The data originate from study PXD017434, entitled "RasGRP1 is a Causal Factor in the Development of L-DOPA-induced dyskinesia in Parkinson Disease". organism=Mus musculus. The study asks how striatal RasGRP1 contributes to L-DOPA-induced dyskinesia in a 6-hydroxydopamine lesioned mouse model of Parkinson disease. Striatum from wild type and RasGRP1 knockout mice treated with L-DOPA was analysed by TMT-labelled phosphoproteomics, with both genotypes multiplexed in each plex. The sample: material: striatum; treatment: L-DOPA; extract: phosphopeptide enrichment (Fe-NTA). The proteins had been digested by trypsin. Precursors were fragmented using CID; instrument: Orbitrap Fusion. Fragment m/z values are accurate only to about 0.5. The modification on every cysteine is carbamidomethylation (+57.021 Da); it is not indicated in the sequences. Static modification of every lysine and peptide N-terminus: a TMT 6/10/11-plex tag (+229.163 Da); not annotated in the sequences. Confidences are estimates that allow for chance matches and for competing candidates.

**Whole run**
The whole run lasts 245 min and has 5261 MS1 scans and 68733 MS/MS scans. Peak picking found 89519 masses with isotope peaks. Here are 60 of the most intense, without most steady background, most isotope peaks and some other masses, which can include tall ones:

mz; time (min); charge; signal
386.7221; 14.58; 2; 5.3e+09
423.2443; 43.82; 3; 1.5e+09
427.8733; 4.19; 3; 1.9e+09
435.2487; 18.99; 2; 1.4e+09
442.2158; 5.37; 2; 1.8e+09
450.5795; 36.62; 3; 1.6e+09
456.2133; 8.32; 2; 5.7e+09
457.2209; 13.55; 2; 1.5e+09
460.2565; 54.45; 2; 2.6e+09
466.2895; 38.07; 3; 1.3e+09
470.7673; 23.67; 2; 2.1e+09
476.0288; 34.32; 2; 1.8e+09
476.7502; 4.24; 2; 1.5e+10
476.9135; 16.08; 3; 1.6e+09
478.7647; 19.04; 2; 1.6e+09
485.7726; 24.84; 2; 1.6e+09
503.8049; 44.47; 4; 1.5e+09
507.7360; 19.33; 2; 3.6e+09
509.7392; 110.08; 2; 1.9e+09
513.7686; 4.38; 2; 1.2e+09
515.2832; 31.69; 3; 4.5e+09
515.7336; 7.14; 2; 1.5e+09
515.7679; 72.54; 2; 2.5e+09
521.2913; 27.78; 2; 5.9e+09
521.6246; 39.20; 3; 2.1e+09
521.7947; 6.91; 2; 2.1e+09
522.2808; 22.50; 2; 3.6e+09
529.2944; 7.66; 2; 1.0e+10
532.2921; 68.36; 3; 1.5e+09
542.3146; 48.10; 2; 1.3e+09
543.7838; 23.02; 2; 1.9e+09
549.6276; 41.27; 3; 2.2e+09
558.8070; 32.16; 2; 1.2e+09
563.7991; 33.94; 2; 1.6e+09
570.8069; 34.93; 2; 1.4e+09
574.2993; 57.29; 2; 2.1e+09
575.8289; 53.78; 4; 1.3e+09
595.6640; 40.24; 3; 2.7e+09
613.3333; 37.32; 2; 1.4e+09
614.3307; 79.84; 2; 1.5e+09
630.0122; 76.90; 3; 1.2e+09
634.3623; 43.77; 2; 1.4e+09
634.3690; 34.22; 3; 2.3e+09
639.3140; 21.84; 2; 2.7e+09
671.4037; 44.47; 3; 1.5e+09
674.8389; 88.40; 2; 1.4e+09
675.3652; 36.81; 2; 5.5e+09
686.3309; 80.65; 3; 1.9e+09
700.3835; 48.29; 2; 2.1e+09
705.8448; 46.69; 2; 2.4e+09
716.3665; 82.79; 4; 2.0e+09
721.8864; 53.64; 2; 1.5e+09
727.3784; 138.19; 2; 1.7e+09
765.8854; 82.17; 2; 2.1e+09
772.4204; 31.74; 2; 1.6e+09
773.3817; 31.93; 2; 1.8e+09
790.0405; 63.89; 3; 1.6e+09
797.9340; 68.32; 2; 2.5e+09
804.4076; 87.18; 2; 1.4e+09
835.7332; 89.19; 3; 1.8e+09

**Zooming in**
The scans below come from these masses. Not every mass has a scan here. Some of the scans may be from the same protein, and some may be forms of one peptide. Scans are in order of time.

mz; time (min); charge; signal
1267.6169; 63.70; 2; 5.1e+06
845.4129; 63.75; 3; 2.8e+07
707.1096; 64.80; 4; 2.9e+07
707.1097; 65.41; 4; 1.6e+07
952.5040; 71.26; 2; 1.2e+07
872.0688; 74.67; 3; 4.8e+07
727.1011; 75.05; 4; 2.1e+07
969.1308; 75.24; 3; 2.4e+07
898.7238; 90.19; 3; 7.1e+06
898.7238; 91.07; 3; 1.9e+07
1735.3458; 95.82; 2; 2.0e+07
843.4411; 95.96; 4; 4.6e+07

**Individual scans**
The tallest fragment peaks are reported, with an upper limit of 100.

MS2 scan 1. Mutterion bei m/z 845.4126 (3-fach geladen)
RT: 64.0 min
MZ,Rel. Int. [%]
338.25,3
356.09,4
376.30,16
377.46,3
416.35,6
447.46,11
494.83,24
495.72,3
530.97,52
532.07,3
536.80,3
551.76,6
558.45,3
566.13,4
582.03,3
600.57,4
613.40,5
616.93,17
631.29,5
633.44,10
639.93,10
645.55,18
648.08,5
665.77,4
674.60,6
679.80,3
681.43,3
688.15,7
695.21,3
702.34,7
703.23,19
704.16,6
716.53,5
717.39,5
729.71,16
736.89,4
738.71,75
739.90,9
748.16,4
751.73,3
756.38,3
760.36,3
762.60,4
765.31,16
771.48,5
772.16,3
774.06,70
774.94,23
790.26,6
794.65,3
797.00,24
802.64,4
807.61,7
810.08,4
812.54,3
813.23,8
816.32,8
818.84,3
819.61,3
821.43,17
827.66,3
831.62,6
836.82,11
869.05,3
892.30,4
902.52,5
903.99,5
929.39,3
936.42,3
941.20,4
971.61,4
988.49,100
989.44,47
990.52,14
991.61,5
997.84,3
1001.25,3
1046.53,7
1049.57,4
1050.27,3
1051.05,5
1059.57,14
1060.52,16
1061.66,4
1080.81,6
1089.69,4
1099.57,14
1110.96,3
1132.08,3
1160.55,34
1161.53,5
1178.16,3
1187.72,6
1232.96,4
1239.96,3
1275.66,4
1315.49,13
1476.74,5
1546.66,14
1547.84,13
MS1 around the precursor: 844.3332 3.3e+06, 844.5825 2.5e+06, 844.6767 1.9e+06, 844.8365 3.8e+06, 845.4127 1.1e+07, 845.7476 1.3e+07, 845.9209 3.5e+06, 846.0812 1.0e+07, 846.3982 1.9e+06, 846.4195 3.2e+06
Match: AGEASAESTGAADGAAPEEGEAK, 99%
Protein: Brain acid soluble protein 1 (Basp1, Q91XV3)
Interpreted peaks: 376.30 y1; 447.46 y2; 633.44 y4; 988.49 y7; 494.83 y7(2+); 1059.57 y8; 1187.72 y10; 645.55 b5; 716.53 b6; 616.93 b12(2+); 703.23 b14(2+); 738.71 b15(2+); 1546.66 b16; 774.06 b16(2+); 765.31 b16-18(2+) or b16-17(2+); 836.82 y16-18(2+) or y16-17(2+); 377.46 y1 iso1; 989.44 y7 iso1; 1547.84 b16 iso1

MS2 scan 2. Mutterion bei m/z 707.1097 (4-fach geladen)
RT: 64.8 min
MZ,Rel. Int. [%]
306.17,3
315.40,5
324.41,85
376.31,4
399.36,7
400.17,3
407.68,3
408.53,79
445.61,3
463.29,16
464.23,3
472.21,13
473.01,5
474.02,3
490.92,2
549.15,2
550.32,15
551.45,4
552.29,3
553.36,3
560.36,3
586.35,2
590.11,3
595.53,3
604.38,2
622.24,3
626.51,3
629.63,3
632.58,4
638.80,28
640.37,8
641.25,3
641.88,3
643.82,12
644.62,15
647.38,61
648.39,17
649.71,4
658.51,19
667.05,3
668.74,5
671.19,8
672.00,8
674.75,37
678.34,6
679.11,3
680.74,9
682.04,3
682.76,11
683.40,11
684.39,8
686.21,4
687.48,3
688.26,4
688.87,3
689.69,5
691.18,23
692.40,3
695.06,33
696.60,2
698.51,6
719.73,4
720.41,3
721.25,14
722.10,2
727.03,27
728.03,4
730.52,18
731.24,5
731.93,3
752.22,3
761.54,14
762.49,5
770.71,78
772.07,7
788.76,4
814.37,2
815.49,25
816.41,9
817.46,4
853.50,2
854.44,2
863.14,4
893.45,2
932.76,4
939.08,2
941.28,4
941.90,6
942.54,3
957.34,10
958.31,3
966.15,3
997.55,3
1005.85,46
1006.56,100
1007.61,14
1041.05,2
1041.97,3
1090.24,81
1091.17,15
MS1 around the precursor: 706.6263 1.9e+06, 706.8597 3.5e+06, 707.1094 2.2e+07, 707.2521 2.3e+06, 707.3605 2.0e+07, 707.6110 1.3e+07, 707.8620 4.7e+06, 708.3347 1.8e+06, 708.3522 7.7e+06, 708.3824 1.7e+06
Match: SDAAPAAS[+79.9663]DSKPSSAEPAPSSK, 50%; alternatively SDAAPAASDS[+79.9663]KPSSAEPAPSSK, 15%; alternatively SDAAPAASDSKPSS[+79.9663]AEPAPSSK, 15%; alternatively SDAAPAASDSKPS[+79.9663]SAEPAPSSK, 10%
Protein: Brain acid soluble protein 1 (Basp1, Q91XV3)
Interpreted peaks, assuming the first: 376.31 y1; 463.29 y2; 550.32 y3; 647.38 y4; 324.41 y4(2+); 815.49 y6; 408.53 y6(2+); 643.82 y11(2+); 770.71 b11(2+); 1090.24 b18(2+); 721.25 b11-98(2+); 761.54 b11-18(2+); 957.34 b16-98(2+); 1041.05 b18-98(2+); 1005.85 b16(2+) or b17-98(2+); 682.76 prec-98(4+); 464.23 y2 iso1; 551.45 y3 iso1; 648.39 y4 iso1; 816.41 y6 iso1

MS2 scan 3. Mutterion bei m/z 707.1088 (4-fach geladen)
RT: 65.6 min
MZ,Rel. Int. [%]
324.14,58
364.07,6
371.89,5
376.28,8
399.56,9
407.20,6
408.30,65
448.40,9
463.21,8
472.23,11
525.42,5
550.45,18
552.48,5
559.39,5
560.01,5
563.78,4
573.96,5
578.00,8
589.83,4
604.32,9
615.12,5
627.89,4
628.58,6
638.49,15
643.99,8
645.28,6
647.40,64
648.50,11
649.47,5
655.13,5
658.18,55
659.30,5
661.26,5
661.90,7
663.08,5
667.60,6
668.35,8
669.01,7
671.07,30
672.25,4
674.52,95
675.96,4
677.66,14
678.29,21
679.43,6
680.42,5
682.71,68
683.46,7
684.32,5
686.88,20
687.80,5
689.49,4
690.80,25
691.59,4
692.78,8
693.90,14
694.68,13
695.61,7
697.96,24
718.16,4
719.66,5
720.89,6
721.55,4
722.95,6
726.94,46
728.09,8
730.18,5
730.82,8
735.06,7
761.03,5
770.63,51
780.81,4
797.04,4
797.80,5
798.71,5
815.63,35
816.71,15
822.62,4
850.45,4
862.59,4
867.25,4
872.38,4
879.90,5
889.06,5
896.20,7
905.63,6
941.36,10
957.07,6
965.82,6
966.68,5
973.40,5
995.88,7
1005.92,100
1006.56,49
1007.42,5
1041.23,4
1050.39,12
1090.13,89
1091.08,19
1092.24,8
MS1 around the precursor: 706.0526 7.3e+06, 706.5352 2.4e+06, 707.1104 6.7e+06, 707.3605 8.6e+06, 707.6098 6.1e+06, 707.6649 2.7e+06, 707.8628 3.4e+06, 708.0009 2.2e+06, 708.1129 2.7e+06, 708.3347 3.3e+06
Match: SDAAPAAS[+79.9663]DSKPSSAEPAPSSK, 65%; alternatively SDAAPAASDS[+79.9663]KPSSAEPAPSSK, 20%; alternatively SDAAPAASDSKPSS[+79.9663]AEPAPSSK, 5%
Protein: Brain acid soluble protein 1 (Basp1, Q91XV3)
Interpreted peaks, assuming the first: 376.28 y1; 550.45 y3; 647.40 y4; 815.63 y6; 408.30 y6(2+); 770.63 b11(2+); 941.36 b15(2+); 1090.13 b18(2+); 721.55 b11-98(2+); 957.07 b16-98(2+); 1041.23 b18-98(2+); 1005.92 b16(2+) or b17-98(2+); 682.71 prec-98(4+); 648.50 y4 iso1; 816.71 y6 iso1

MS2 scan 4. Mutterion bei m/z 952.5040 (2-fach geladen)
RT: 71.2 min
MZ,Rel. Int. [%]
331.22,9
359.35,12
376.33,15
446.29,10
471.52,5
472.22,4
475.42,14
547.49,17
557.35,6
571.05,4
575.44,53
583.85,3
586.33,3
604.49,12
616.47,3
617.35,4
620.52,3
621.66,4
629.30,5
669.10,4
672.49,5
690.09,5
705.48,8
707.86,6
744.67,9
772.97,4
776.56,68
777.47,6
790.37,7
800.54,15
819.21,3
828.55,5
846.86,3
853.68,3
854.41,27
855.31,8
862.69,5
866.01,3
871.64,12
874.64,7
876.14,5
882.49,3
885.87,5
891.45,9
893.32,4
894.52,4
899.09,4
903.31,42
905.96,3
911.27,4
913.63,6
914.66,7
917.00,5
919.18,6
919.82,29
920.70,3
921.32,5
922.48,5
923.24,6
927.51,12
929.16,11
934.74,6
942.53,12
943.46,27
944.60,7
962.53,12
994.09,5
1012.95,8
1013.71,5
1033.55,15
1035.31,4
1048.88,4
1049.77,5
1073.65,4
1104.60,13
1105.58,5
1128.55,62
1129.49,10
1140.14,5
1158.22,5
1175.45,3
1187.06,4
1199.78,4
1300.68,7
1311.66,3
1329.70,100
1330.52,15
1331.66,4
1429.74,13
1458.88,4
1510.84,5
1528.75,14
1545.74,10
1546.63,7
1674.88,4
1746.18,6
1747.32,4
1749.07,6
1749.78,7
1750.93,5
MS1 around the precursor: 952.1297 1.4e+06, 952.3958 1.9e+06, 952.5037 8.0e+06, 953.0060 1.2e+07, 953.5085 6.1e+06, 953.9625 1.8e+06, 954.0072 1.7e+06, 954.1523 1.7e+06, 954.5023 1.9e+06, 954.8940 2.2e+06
Match: ESEPQAAADATEVK, 99%
Protein: Brain acid soluble protein 1 (Basp1, Q91XV3)
Interpreted peaks: 376.33 y1; 475.42 y2; 604.49 y3; 705.48 y4; 776.56 y5; 891.45 y6; 962.53 y7; 1033.55 y8; 1104.60 y9; 1329.70 y11; 1458.88 y12; 1545.74 y13; 359.35 b1; 446.29 b2; 575.44 b3; 672.49 b4; 800.54 b5; 871.64 b6; 942.53 b7; 1128.55 b9; 1199.78 b10; 1300.68 b11; 1429.74 b12; 1528.75 b13; 586.33 y3-18; 1311.66 y11-18; 557.35 b3-18; 854.41 b6-17; 1510.84 b13-18; 331.22 a1; 547.49 a3; 943.46 prec-18(2+); 777.47 y5 iso1; 855.31 b6-17 iso1; 1105.58 y9 iso1; 1129.49 b9 iso1; 1330.52 y11 iso1; 1546.63 y13 iso1

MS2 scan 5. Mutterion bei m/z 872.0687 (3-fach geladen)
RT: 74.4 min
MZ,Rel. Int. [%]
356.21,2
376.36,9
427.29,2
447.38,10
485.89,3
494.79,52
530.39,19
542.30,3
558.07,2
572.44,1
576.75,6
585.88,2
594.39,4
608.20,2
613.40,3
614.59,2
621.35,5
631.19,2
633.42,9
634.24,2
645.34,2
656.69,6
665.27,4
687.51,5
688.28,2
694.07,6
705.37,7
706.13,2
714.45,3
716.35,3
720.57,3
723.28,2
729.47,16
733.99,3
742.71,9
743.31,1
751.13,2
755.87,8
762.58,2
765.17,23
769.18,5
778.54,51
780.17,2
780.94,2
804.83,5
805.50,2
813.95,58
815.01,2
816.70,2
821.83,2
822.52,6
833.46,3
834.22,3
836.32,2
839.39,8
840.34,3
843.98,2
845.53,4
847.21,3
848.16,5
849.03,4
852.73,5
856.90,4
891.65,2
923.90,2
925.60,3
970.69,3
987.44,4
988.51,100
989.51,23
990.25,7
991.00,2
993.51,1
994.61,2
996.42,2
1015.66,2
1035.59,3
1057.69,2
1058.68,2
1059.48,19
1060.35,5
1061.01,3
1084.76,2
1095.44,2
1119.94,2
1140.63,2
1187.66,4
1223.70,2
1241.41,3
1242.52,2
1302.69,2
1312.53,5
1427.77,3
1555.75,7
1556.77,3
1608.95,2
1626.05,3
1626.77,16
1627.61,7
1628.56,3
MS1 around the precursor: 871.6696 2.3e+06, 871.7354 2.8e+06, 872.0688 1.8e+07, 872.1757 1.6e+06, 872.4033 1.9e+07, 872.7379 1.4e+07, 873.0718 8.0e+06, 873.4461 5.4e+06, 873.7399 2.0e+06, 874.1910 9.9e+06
Relative to scan 1, the neutral mass is about 79.97 Da heavier. The peaks in common include that scan's b6, y1, y2, y4, y7, y7(2+), y8 and y10. Shifted by that mass, divided by the ion's charge: scan 1's b15(2+) to 778.54, b16 to 1626.77, b16(2+) to 813.95.
Match: AGEASAES[+79.9663]TGAADGAAPEEGEAK, 70%; alternatively AGEASAEST[+79.9663]GAADGAAPEEGEAK, 25%
Protein: Brain acid soluble protein 1 (Basp1, Q91XV3)
Interpreted peaks, assuming the first: 376.36 y1; 447.38 y2; 633.42 y4; 762.58 y5; 988.51 y7; 494.79 y7(2+); 1059.48 y8; 1187.66 y10; 594.39 y10(2+); 1302.69 y11; 687.51 y12(2+); 716.35 b6; 845.53 b7; 621.35 b11(2+); 1555.75 b15; 778.54 b15(2+); 1626.77 b16; 813.95 b16(2+); 705.37 b13-18(2+); 694.07 b14-98(2+); 729.47 b15-98(2+); 765.17 b16-98(2+); 1035.59 b21-98(2+); 530.39 a4 or y8(2+); 742.71 b14(2+) or y14-18(2+); 634.24 y4 iso1; 989.51 y7 iso1; 1060.35 y8 iso1; 1556.77 b15 iso1; 1627.61 b16 iso1

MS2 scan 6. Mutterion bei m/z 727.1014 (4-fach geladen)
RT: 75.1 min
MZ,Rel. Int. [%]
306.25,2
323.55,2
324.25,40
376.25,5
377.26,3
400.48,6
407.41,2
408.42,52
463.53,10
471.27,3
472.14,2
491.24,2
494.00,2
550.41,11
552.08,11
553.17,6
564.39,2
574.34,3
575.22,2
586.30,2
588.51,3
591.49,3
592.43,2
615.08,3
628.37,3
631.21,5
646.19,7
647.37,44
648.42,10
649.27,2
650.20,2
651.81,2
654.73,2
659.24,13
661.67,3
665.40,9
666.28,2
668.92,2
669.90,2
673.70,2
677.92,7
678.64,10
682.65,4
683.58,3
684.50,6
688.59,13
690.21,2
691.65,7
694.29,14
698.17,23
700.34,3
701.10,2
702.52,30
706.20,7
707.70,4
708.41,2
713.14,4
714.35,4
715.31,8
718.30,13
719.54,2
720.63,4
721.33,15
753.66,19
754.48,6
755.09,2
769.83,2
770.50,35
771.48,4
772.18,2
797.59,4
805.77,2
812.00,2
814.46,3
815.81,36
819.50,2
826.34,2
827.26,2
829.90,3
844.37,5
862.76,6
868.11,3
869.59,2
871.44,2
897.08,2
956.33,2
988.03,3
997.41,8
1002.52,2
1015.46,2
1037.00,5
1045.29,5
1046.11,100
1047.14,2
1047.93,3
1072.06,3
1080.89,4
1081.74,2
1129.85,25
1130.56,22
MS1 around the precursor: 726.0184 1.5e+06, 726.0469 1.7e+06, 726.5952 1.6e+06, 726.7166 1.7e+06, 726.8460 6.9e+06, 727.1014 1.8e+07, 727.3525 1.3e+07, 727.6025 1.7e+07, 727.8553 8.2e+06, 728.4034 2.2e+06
Match: SDAAPAAS[+79.9663]DSKPSS[+79.9663]AEPAPSSK, 40%; alternatively SDAAPAAS[+79.9663]DSKPS[+79.9663]SAEPAPSSK, 25%; alternatively SDAAPAASDS[+79.9663]KPSS[+79.9663]AEPAPSSK, 20%; alternatively SDAAPAASDS[+79.9663]KPS[+79.9663]SAEPAPSSK, 10%
Protein: Brain acid soluble protein 1 (Basp1, Q91XV3)
Interpreted peaks, assuming the first: 376.25 y1; 463.53 y2; 550.41 y3; 647.37 y4; 324.25 y4(2+); 718.30 y5; 815.81 y6; 408.42 y6(2+); 574.34 b4; 770.50 b11(2+); 1046.11 b16(2+); 1129.85 b19-98(2+) or b18(2+); 702.52 prec-98(4+); 648.42 y4 iso1

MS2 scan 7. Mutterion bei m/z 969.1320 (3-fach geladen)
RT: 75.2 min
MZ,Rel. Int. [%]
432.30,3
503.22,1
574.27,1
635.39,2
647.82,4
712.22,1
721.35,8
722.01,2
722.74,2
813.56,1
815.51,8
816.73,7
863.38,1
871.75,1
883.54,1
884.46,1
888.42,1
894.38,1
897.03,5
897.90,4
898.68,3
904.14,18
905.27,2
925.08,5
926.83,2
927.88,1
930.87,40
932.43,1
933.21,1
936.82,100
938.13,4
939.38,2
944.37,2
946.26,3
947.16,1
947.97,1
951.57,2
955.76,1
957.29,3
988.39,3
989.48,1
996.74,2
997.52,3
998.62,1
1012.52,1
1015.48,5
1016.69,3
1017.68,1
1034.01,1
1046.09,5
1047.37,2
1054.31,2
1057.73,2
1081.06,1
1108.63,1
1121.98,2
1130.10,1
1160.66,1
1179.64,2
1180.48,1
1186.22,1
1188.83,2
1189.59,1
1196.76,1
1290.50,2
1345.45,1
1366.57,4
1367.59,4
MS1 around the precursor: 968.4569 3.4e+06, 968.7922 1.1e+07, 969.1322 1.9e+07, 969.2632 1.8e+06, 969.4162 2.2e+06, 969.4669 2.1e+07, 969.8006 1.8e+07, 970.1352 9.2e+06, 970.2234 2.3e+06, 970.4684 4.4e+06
Match: SDAAPAAS[+79.9663]DSKPSS[+79.9663]AEPAPSSK, 30%; alternatively SDAAPAAS[+79.9663]DSKPS[+79.9663]SAEPAPSSK, 25%; alternatively SDAAPAASDS[+79.9663]KPSS[+79.9663]AEPAPSSK, 20%; alternatively SDAAPAASDS[+79.9663]KPS[+79.9663]SAEPAPSSK, 15%
Protein: Brain acid soluble protein 1 (Basp1, Q91XV3)
Interpreted peaks, assuming the first: 815.51 y6; 1015.48 y8; 1366.57 y11; 432.30 b2; 946.26 b14(2+); 1188.83 y20-98(2+); 721.35 b11-98(2+); 936.82 prec-98(3+); 1367.59 y11 iso1

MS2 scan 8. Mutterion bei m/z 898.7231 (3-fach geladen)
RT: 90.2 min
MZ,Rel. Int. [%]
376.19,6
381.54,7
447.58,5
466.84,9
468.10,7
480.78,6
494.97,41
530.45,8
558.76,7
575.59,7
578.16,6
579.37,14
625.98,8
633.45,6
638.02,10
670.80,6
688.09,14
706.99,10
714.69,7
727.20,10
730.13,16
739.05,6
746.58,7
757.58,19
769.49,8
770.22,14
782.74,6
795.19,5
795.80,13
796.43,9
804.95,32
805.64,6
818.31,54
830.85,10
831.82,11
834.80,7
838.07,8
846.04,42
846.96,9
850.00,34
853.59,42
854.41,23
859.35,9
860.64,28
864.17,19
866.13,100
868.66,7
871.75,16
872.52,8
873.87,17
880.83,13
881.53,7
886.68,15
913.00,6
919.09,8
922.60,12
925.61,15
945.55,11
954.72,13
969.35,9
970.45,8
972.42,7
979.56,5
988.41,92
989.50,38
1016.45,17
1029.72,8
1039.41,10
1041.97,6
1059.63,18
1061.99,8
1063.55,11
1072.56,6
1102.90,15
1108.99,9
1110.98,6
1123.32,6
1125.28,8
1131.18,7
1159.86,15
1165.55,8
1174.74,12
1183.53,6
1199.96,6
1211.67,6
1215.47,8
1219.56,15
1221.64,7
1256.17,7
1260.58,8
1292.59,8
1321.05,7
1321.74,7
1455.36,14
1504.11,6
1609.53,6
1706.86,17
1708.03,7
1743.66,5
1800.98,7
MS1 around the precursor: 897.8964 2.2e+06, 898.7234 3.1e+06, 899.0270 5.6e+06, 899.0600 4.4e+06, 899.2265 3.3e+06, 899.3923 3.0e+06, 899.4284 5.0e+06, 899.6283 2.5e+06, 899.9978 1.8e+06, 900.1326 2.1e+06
Relative to scan 1, this peptide measures about 159.93 Da heavier. The peaks in common include scan 1's y1, y2, y4, y7, y7(2+) and y8. Moved by the same mass, divided by the ion's charge: that scan's b15(2+) to 818.31, b16 to 1706.86.
Match: AGEAS[+79.9663]AES[+79.9663]TGAADGAAPEEGEAK, 55%; alternatively AGEAS[+79.9663]AEST[+79.9663]GAADGAAPEEGEAK, 30%
Protein: Brain acid soluble protein 1 (Basp1, Q91XV3)
Interpreted peaks, assuming the first: 376.19 y1; 447.58 y2; 633.45 y4; 988.41 y7; 494.97 y7(2+); 1059.63 y8; 796.43 b6; 925.61 b7; 1321.74 b11; 818.31 b15(2+); 1706.86 b16; 1800.98 y17-98; 769.49 b15-98(2+); 804.95 b16-98(2+); 853.59 b17-98(2+); 1110.98 b22-98(2+); 866.13 prec-98(3+); 989.50 y7 iso1; 1708.03 b16 iso1

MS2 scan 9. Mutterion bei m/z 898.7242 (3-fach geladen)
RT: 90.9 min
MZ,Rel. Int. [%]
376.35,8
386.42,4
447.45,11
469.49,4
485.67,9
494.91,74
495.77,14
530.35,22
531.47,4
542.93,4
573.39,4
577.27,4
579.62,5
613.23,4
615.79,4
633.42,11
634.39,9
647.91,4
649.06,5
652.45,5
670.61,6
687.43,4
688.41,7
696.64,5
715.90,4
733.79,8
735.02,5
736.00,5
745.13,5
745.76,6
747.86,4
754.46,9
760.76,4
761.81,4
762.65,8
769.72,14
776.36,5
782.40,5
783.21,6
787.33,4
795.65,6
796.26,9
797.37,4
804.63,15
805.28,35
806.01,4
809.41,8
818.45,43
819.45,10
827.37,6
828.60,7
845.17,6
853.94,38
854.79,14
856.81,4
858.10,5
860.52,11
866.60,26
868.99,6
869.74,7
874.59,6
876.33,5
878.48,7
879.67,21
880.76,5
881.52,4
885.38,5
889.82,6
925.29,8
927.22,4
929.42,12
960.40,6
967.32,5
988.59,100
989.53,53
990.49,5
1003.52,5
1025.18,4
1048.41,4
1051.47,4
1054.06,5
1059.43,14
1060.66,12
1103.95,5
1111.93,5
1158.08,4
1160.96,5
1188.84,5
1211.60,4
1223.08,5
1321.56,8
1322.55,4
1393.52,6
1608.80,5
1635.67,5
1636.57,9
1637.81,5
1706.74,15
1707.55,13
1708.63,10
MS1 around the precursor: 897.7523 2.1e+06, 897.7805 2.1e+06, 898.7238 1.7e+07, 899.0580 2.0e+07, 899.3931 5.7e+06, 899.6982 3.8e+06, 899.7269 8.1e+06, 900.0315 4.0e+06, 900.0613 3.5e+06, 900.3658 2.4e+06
Match: AGEAS[+79.9663]AES[+79.9663]TGAADGAAPEEGEAK, 45%; alternatively AGEAS[+79.9663]AEST[+79.9663]GAADGAAPEEGEAK, 35%; alternatively AGEASAES[+79.9663]T[+79.9663]GAADGAAPEEGEAK, 10%
Protein: Brain acid soluble protein 1 (Basp1, Q91XV3)
Interpreted peaks, assuming the first: 376.35 y1; 447.45 y2; 633.42 y4; 988.59 y7; 494.91 y7(2+); 687.43 y12(2+); 885.38 y16(2+); 1321.56 b11; 754.46 b13(2+); 1635.67 b15; 818.45 b15(2+); 1706.74 b16; 853.94 b16(2+); 647.91 b12-98(2+); 733.79 b14-98(2+); 769.72 b15-98(2+); 809.41 b15-18(2+); 1608.80 b16-98; 805.28 b16-98(2+); 530.35 a4 or y8(2+); 989.53 y7 iso1; 1322.55 b11 iso1; 1707.55 b16 iso1

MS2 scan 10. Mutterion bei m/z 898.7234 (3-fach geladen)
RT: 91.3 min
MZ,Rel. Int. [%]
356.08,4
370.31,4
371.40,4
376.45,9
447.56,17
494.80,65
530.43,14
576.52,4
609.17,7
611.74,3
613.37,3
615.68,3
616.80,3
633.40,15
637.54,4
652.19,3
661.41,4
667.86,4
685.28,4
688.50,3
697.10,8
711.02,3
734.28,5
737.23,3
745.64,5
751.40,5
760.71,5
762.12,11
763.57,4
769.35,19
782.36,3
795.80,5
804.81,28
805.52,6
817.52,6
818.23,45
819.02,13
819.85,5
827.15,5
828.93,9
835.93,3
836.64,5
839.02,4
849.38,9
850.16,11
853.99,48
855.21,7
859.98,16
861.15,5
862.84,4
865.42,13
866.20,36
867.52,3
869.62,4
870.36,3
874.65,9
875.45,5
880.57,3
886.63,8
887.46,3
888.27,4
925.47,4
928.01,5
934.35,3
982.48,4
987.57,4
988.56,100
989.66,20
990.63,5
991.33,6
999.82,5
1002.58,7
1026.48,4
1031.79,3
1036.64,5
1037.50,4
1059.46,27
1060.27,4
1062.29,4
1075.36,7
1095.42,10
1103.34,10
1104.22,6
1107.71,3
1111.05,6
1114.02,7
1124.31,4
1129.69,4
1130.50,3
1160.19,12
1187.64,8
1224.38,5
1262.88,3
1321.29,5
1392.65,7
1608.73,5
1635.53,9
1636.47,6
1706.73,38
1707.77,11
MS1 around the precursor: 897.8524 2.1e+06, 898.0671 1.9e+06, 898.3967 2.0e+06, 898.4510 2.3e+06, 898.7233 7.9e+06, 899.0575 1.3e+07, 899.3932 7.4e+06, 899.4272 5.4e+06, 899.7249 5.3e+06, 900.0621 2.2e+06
Against scan 1, this peptide measures about 159.93 Da heavier. The peaks in common include scan 1's y1, y2, y4, y7, y7(2+), y8 and y10. Moved by the same mass, divided by the ion's charge: that scan's b15(2+) to 818.23, b16 to 1706.73, b16(2+) to 853.99.
Match: AGEAS[+79.9663]AES[+79.9663]TGAADGAAPEEGEAK, 65%; alternatively AGEAS[+79.9663]AEST[+79.9663]GAADGAAPEEGEAK, 30%
Protein: Brain acid soluble protein 1 (Basp1, Q91XV3)
Interpreted peaks, assuming the first: 376.45 y1; 447.56 y2; 576.52 y3; 633.40 y4; 988.56 y7; 494.80 y7(2+); 1059.46 y8; 1187.64 y10; 751.40 y14(2+); 925.47 b7; 661.41 b11(2+); 1392.65 b12; 1635.53 b15; 818.23 b15(2+); 1706.73 b16; 853.99 b16(2+); 836.64 y16-98(2+); 769.35 b15-98(2+); 1608.73 b16-98; 804.81 b16-98(2+); 982.48 b19-98(2+); 1111.05 b22-98(2+); 530.43 y8(2+) or a4; 1095.42 b9-98 or y20-18(2+); 1160.19 b22(2+) or y21-18(2+); 866.20 prec-98(3+); 989.66 y7 iso1; 1060.27 y8 iso1; 1636.47 b15 iso1; 1707.77 b16 iso1

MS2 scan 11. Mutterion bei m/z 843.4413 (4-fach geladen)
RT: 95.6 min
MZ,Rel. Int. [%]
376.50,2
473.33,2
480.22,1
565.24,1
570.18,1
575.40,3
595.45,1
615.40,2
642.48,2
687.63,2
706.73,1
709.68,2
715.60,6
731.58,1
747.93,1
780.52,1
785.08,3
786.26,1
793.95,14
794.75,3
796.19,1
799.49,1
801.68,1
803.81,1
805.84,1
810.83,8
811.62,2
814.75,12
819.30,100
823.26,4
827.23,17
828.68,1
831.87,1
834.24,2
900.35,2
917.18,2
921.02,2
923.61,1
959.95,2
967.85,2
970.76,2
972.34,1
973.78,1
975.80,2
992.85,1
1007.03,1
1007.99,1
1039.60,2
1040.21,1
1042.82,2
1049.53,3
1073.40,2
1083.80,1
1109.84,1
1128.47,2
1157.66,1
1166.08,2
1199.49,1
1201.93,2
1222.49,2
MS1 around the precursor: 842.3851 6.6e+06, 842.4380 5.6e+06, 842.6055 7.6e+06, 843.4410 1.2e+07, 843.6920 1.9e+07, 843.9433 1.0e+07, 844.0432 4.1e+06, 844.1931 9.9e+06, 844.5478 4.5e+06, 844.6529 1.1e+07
Match: ESEPQAAADATEVKES[+79.9663]TEEKPK, 70%; alternatively ESEPQAAADAT[+79.9663]EVKESTEEKPK, 15%; alternatively ESEPQAAADATEVKEST[+79.9663]EEKPK, 10%
Protein: Brain acid soluble protein 1 (Basp1, Q91XV3)
Interpreted peaks, assuming the first: 473.33 y2; 810.83 y15(3+); 834.24 y16(3+); 575.40 b3; 1128.47 b9; 715.60 b12(2+); 1166.08 y15-98(2+); 819.30 prec-98(4+)

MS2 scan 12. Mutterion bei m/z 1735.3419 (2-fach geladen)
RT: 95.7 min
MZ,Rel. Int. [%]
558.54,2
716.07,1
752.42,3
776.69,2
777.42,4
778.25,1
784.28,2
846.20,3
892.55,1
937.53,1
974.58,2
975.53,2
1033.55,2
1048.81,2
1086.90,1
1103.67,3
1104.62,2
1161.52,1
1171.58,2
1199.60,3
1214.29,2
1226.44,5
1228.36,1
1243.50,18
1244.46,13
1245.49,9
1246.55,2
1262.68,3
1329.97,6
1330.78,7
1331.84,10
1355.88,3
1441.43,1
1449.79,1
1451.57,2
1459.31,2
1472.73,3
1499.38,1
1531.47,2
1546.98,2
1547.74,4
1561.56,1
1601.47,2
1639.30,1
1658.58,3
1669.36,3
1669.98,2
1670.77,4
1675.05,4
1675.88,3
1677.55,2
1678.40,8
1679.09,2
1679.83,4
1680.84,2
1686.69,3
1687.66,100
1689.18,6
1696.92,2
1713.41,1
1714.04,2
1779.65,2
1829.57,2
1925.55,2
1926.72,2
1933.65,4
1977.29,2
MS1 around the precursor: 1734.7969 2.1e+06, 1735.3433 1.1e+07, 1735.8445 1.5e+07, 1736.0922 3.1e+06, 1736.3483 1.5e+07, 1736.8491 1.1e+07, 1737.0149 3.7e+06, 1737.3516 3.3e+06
Match: AEGAGTEEEGT[+79.9663]PKESEPQAAADATEVK, 80%; alternatively AEGAGTEEEGTPKES[+79.9663]EPQAAADATEVK, 5%
Protein: Brain acid soluble protein 1 (Basp1, Q91XV3)
Interpreted peaks, assuming the first: 1329.97 y11; 1675.05 y14; 1103.67 b9; 1243.50 b11-98; 1244.46 b11-98 iso1; 1675.88 y14 iso1

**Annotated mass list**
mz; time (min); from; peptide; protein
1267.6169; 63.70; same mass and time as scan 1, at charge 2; AGEASAESTGAADGAAPEEGEAK; Basp1
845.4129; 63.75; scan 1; AGEASAESTGAADGAAPEEGEAK; Basp1
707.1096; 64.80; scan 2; SDAAPAAS[+79.9663]DSKPSSAEPAPSSK (site uncertain); Basp1
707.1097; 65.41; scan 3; SDAAPAAS[+79.9663]DSKPSSAEPAPSSK (site uncertain); Basp1
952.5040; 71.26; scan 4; ESEPQAAADATEVK; Basp1
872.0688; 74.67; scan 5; AGEASAES[+79.9663]TGAADGAAPEEGEAK (site uncertain); Basp1
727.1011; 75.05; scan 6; SDAAPAAS[+79.9663]DSKPSS[+79.9663]AEPAPSSK (site uncertain); Basp1
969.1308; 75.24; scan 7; SDAAPAAS[+79.9663]DSKPSS[+79.9663]AEPAPSSK (site uncertain); Basp1
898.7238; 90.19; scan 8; AGEAS[+79.9663]AES[+79.9663]TGAADGAAPEEGEAK (site uncertain); Basp1
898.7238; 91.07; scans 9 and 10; AGEAS[+79.9663]AES[+79.9663]TGAADGAAPEEGEAK (site uncertain); Basp1
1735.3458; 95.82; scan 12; AEGAGTEEEGT[+79.9663]PKESEPQAAADATEVK (site uncertain); Basp1
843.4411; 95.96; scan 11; ESEPQAAADATEVKES[+79.9663]TEEKPK (site uncertain); Basp1

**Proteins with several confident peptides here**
- Scans 1, 2, 3, 4, 5, 6, 7, 8, 9, 10, 11 and 12: 5 peptides of Brain acid soluble protein 1 (Basp1, Q91XV3). These scans cover residues 26-60, 124-146 and 160-181 of its 226 residues.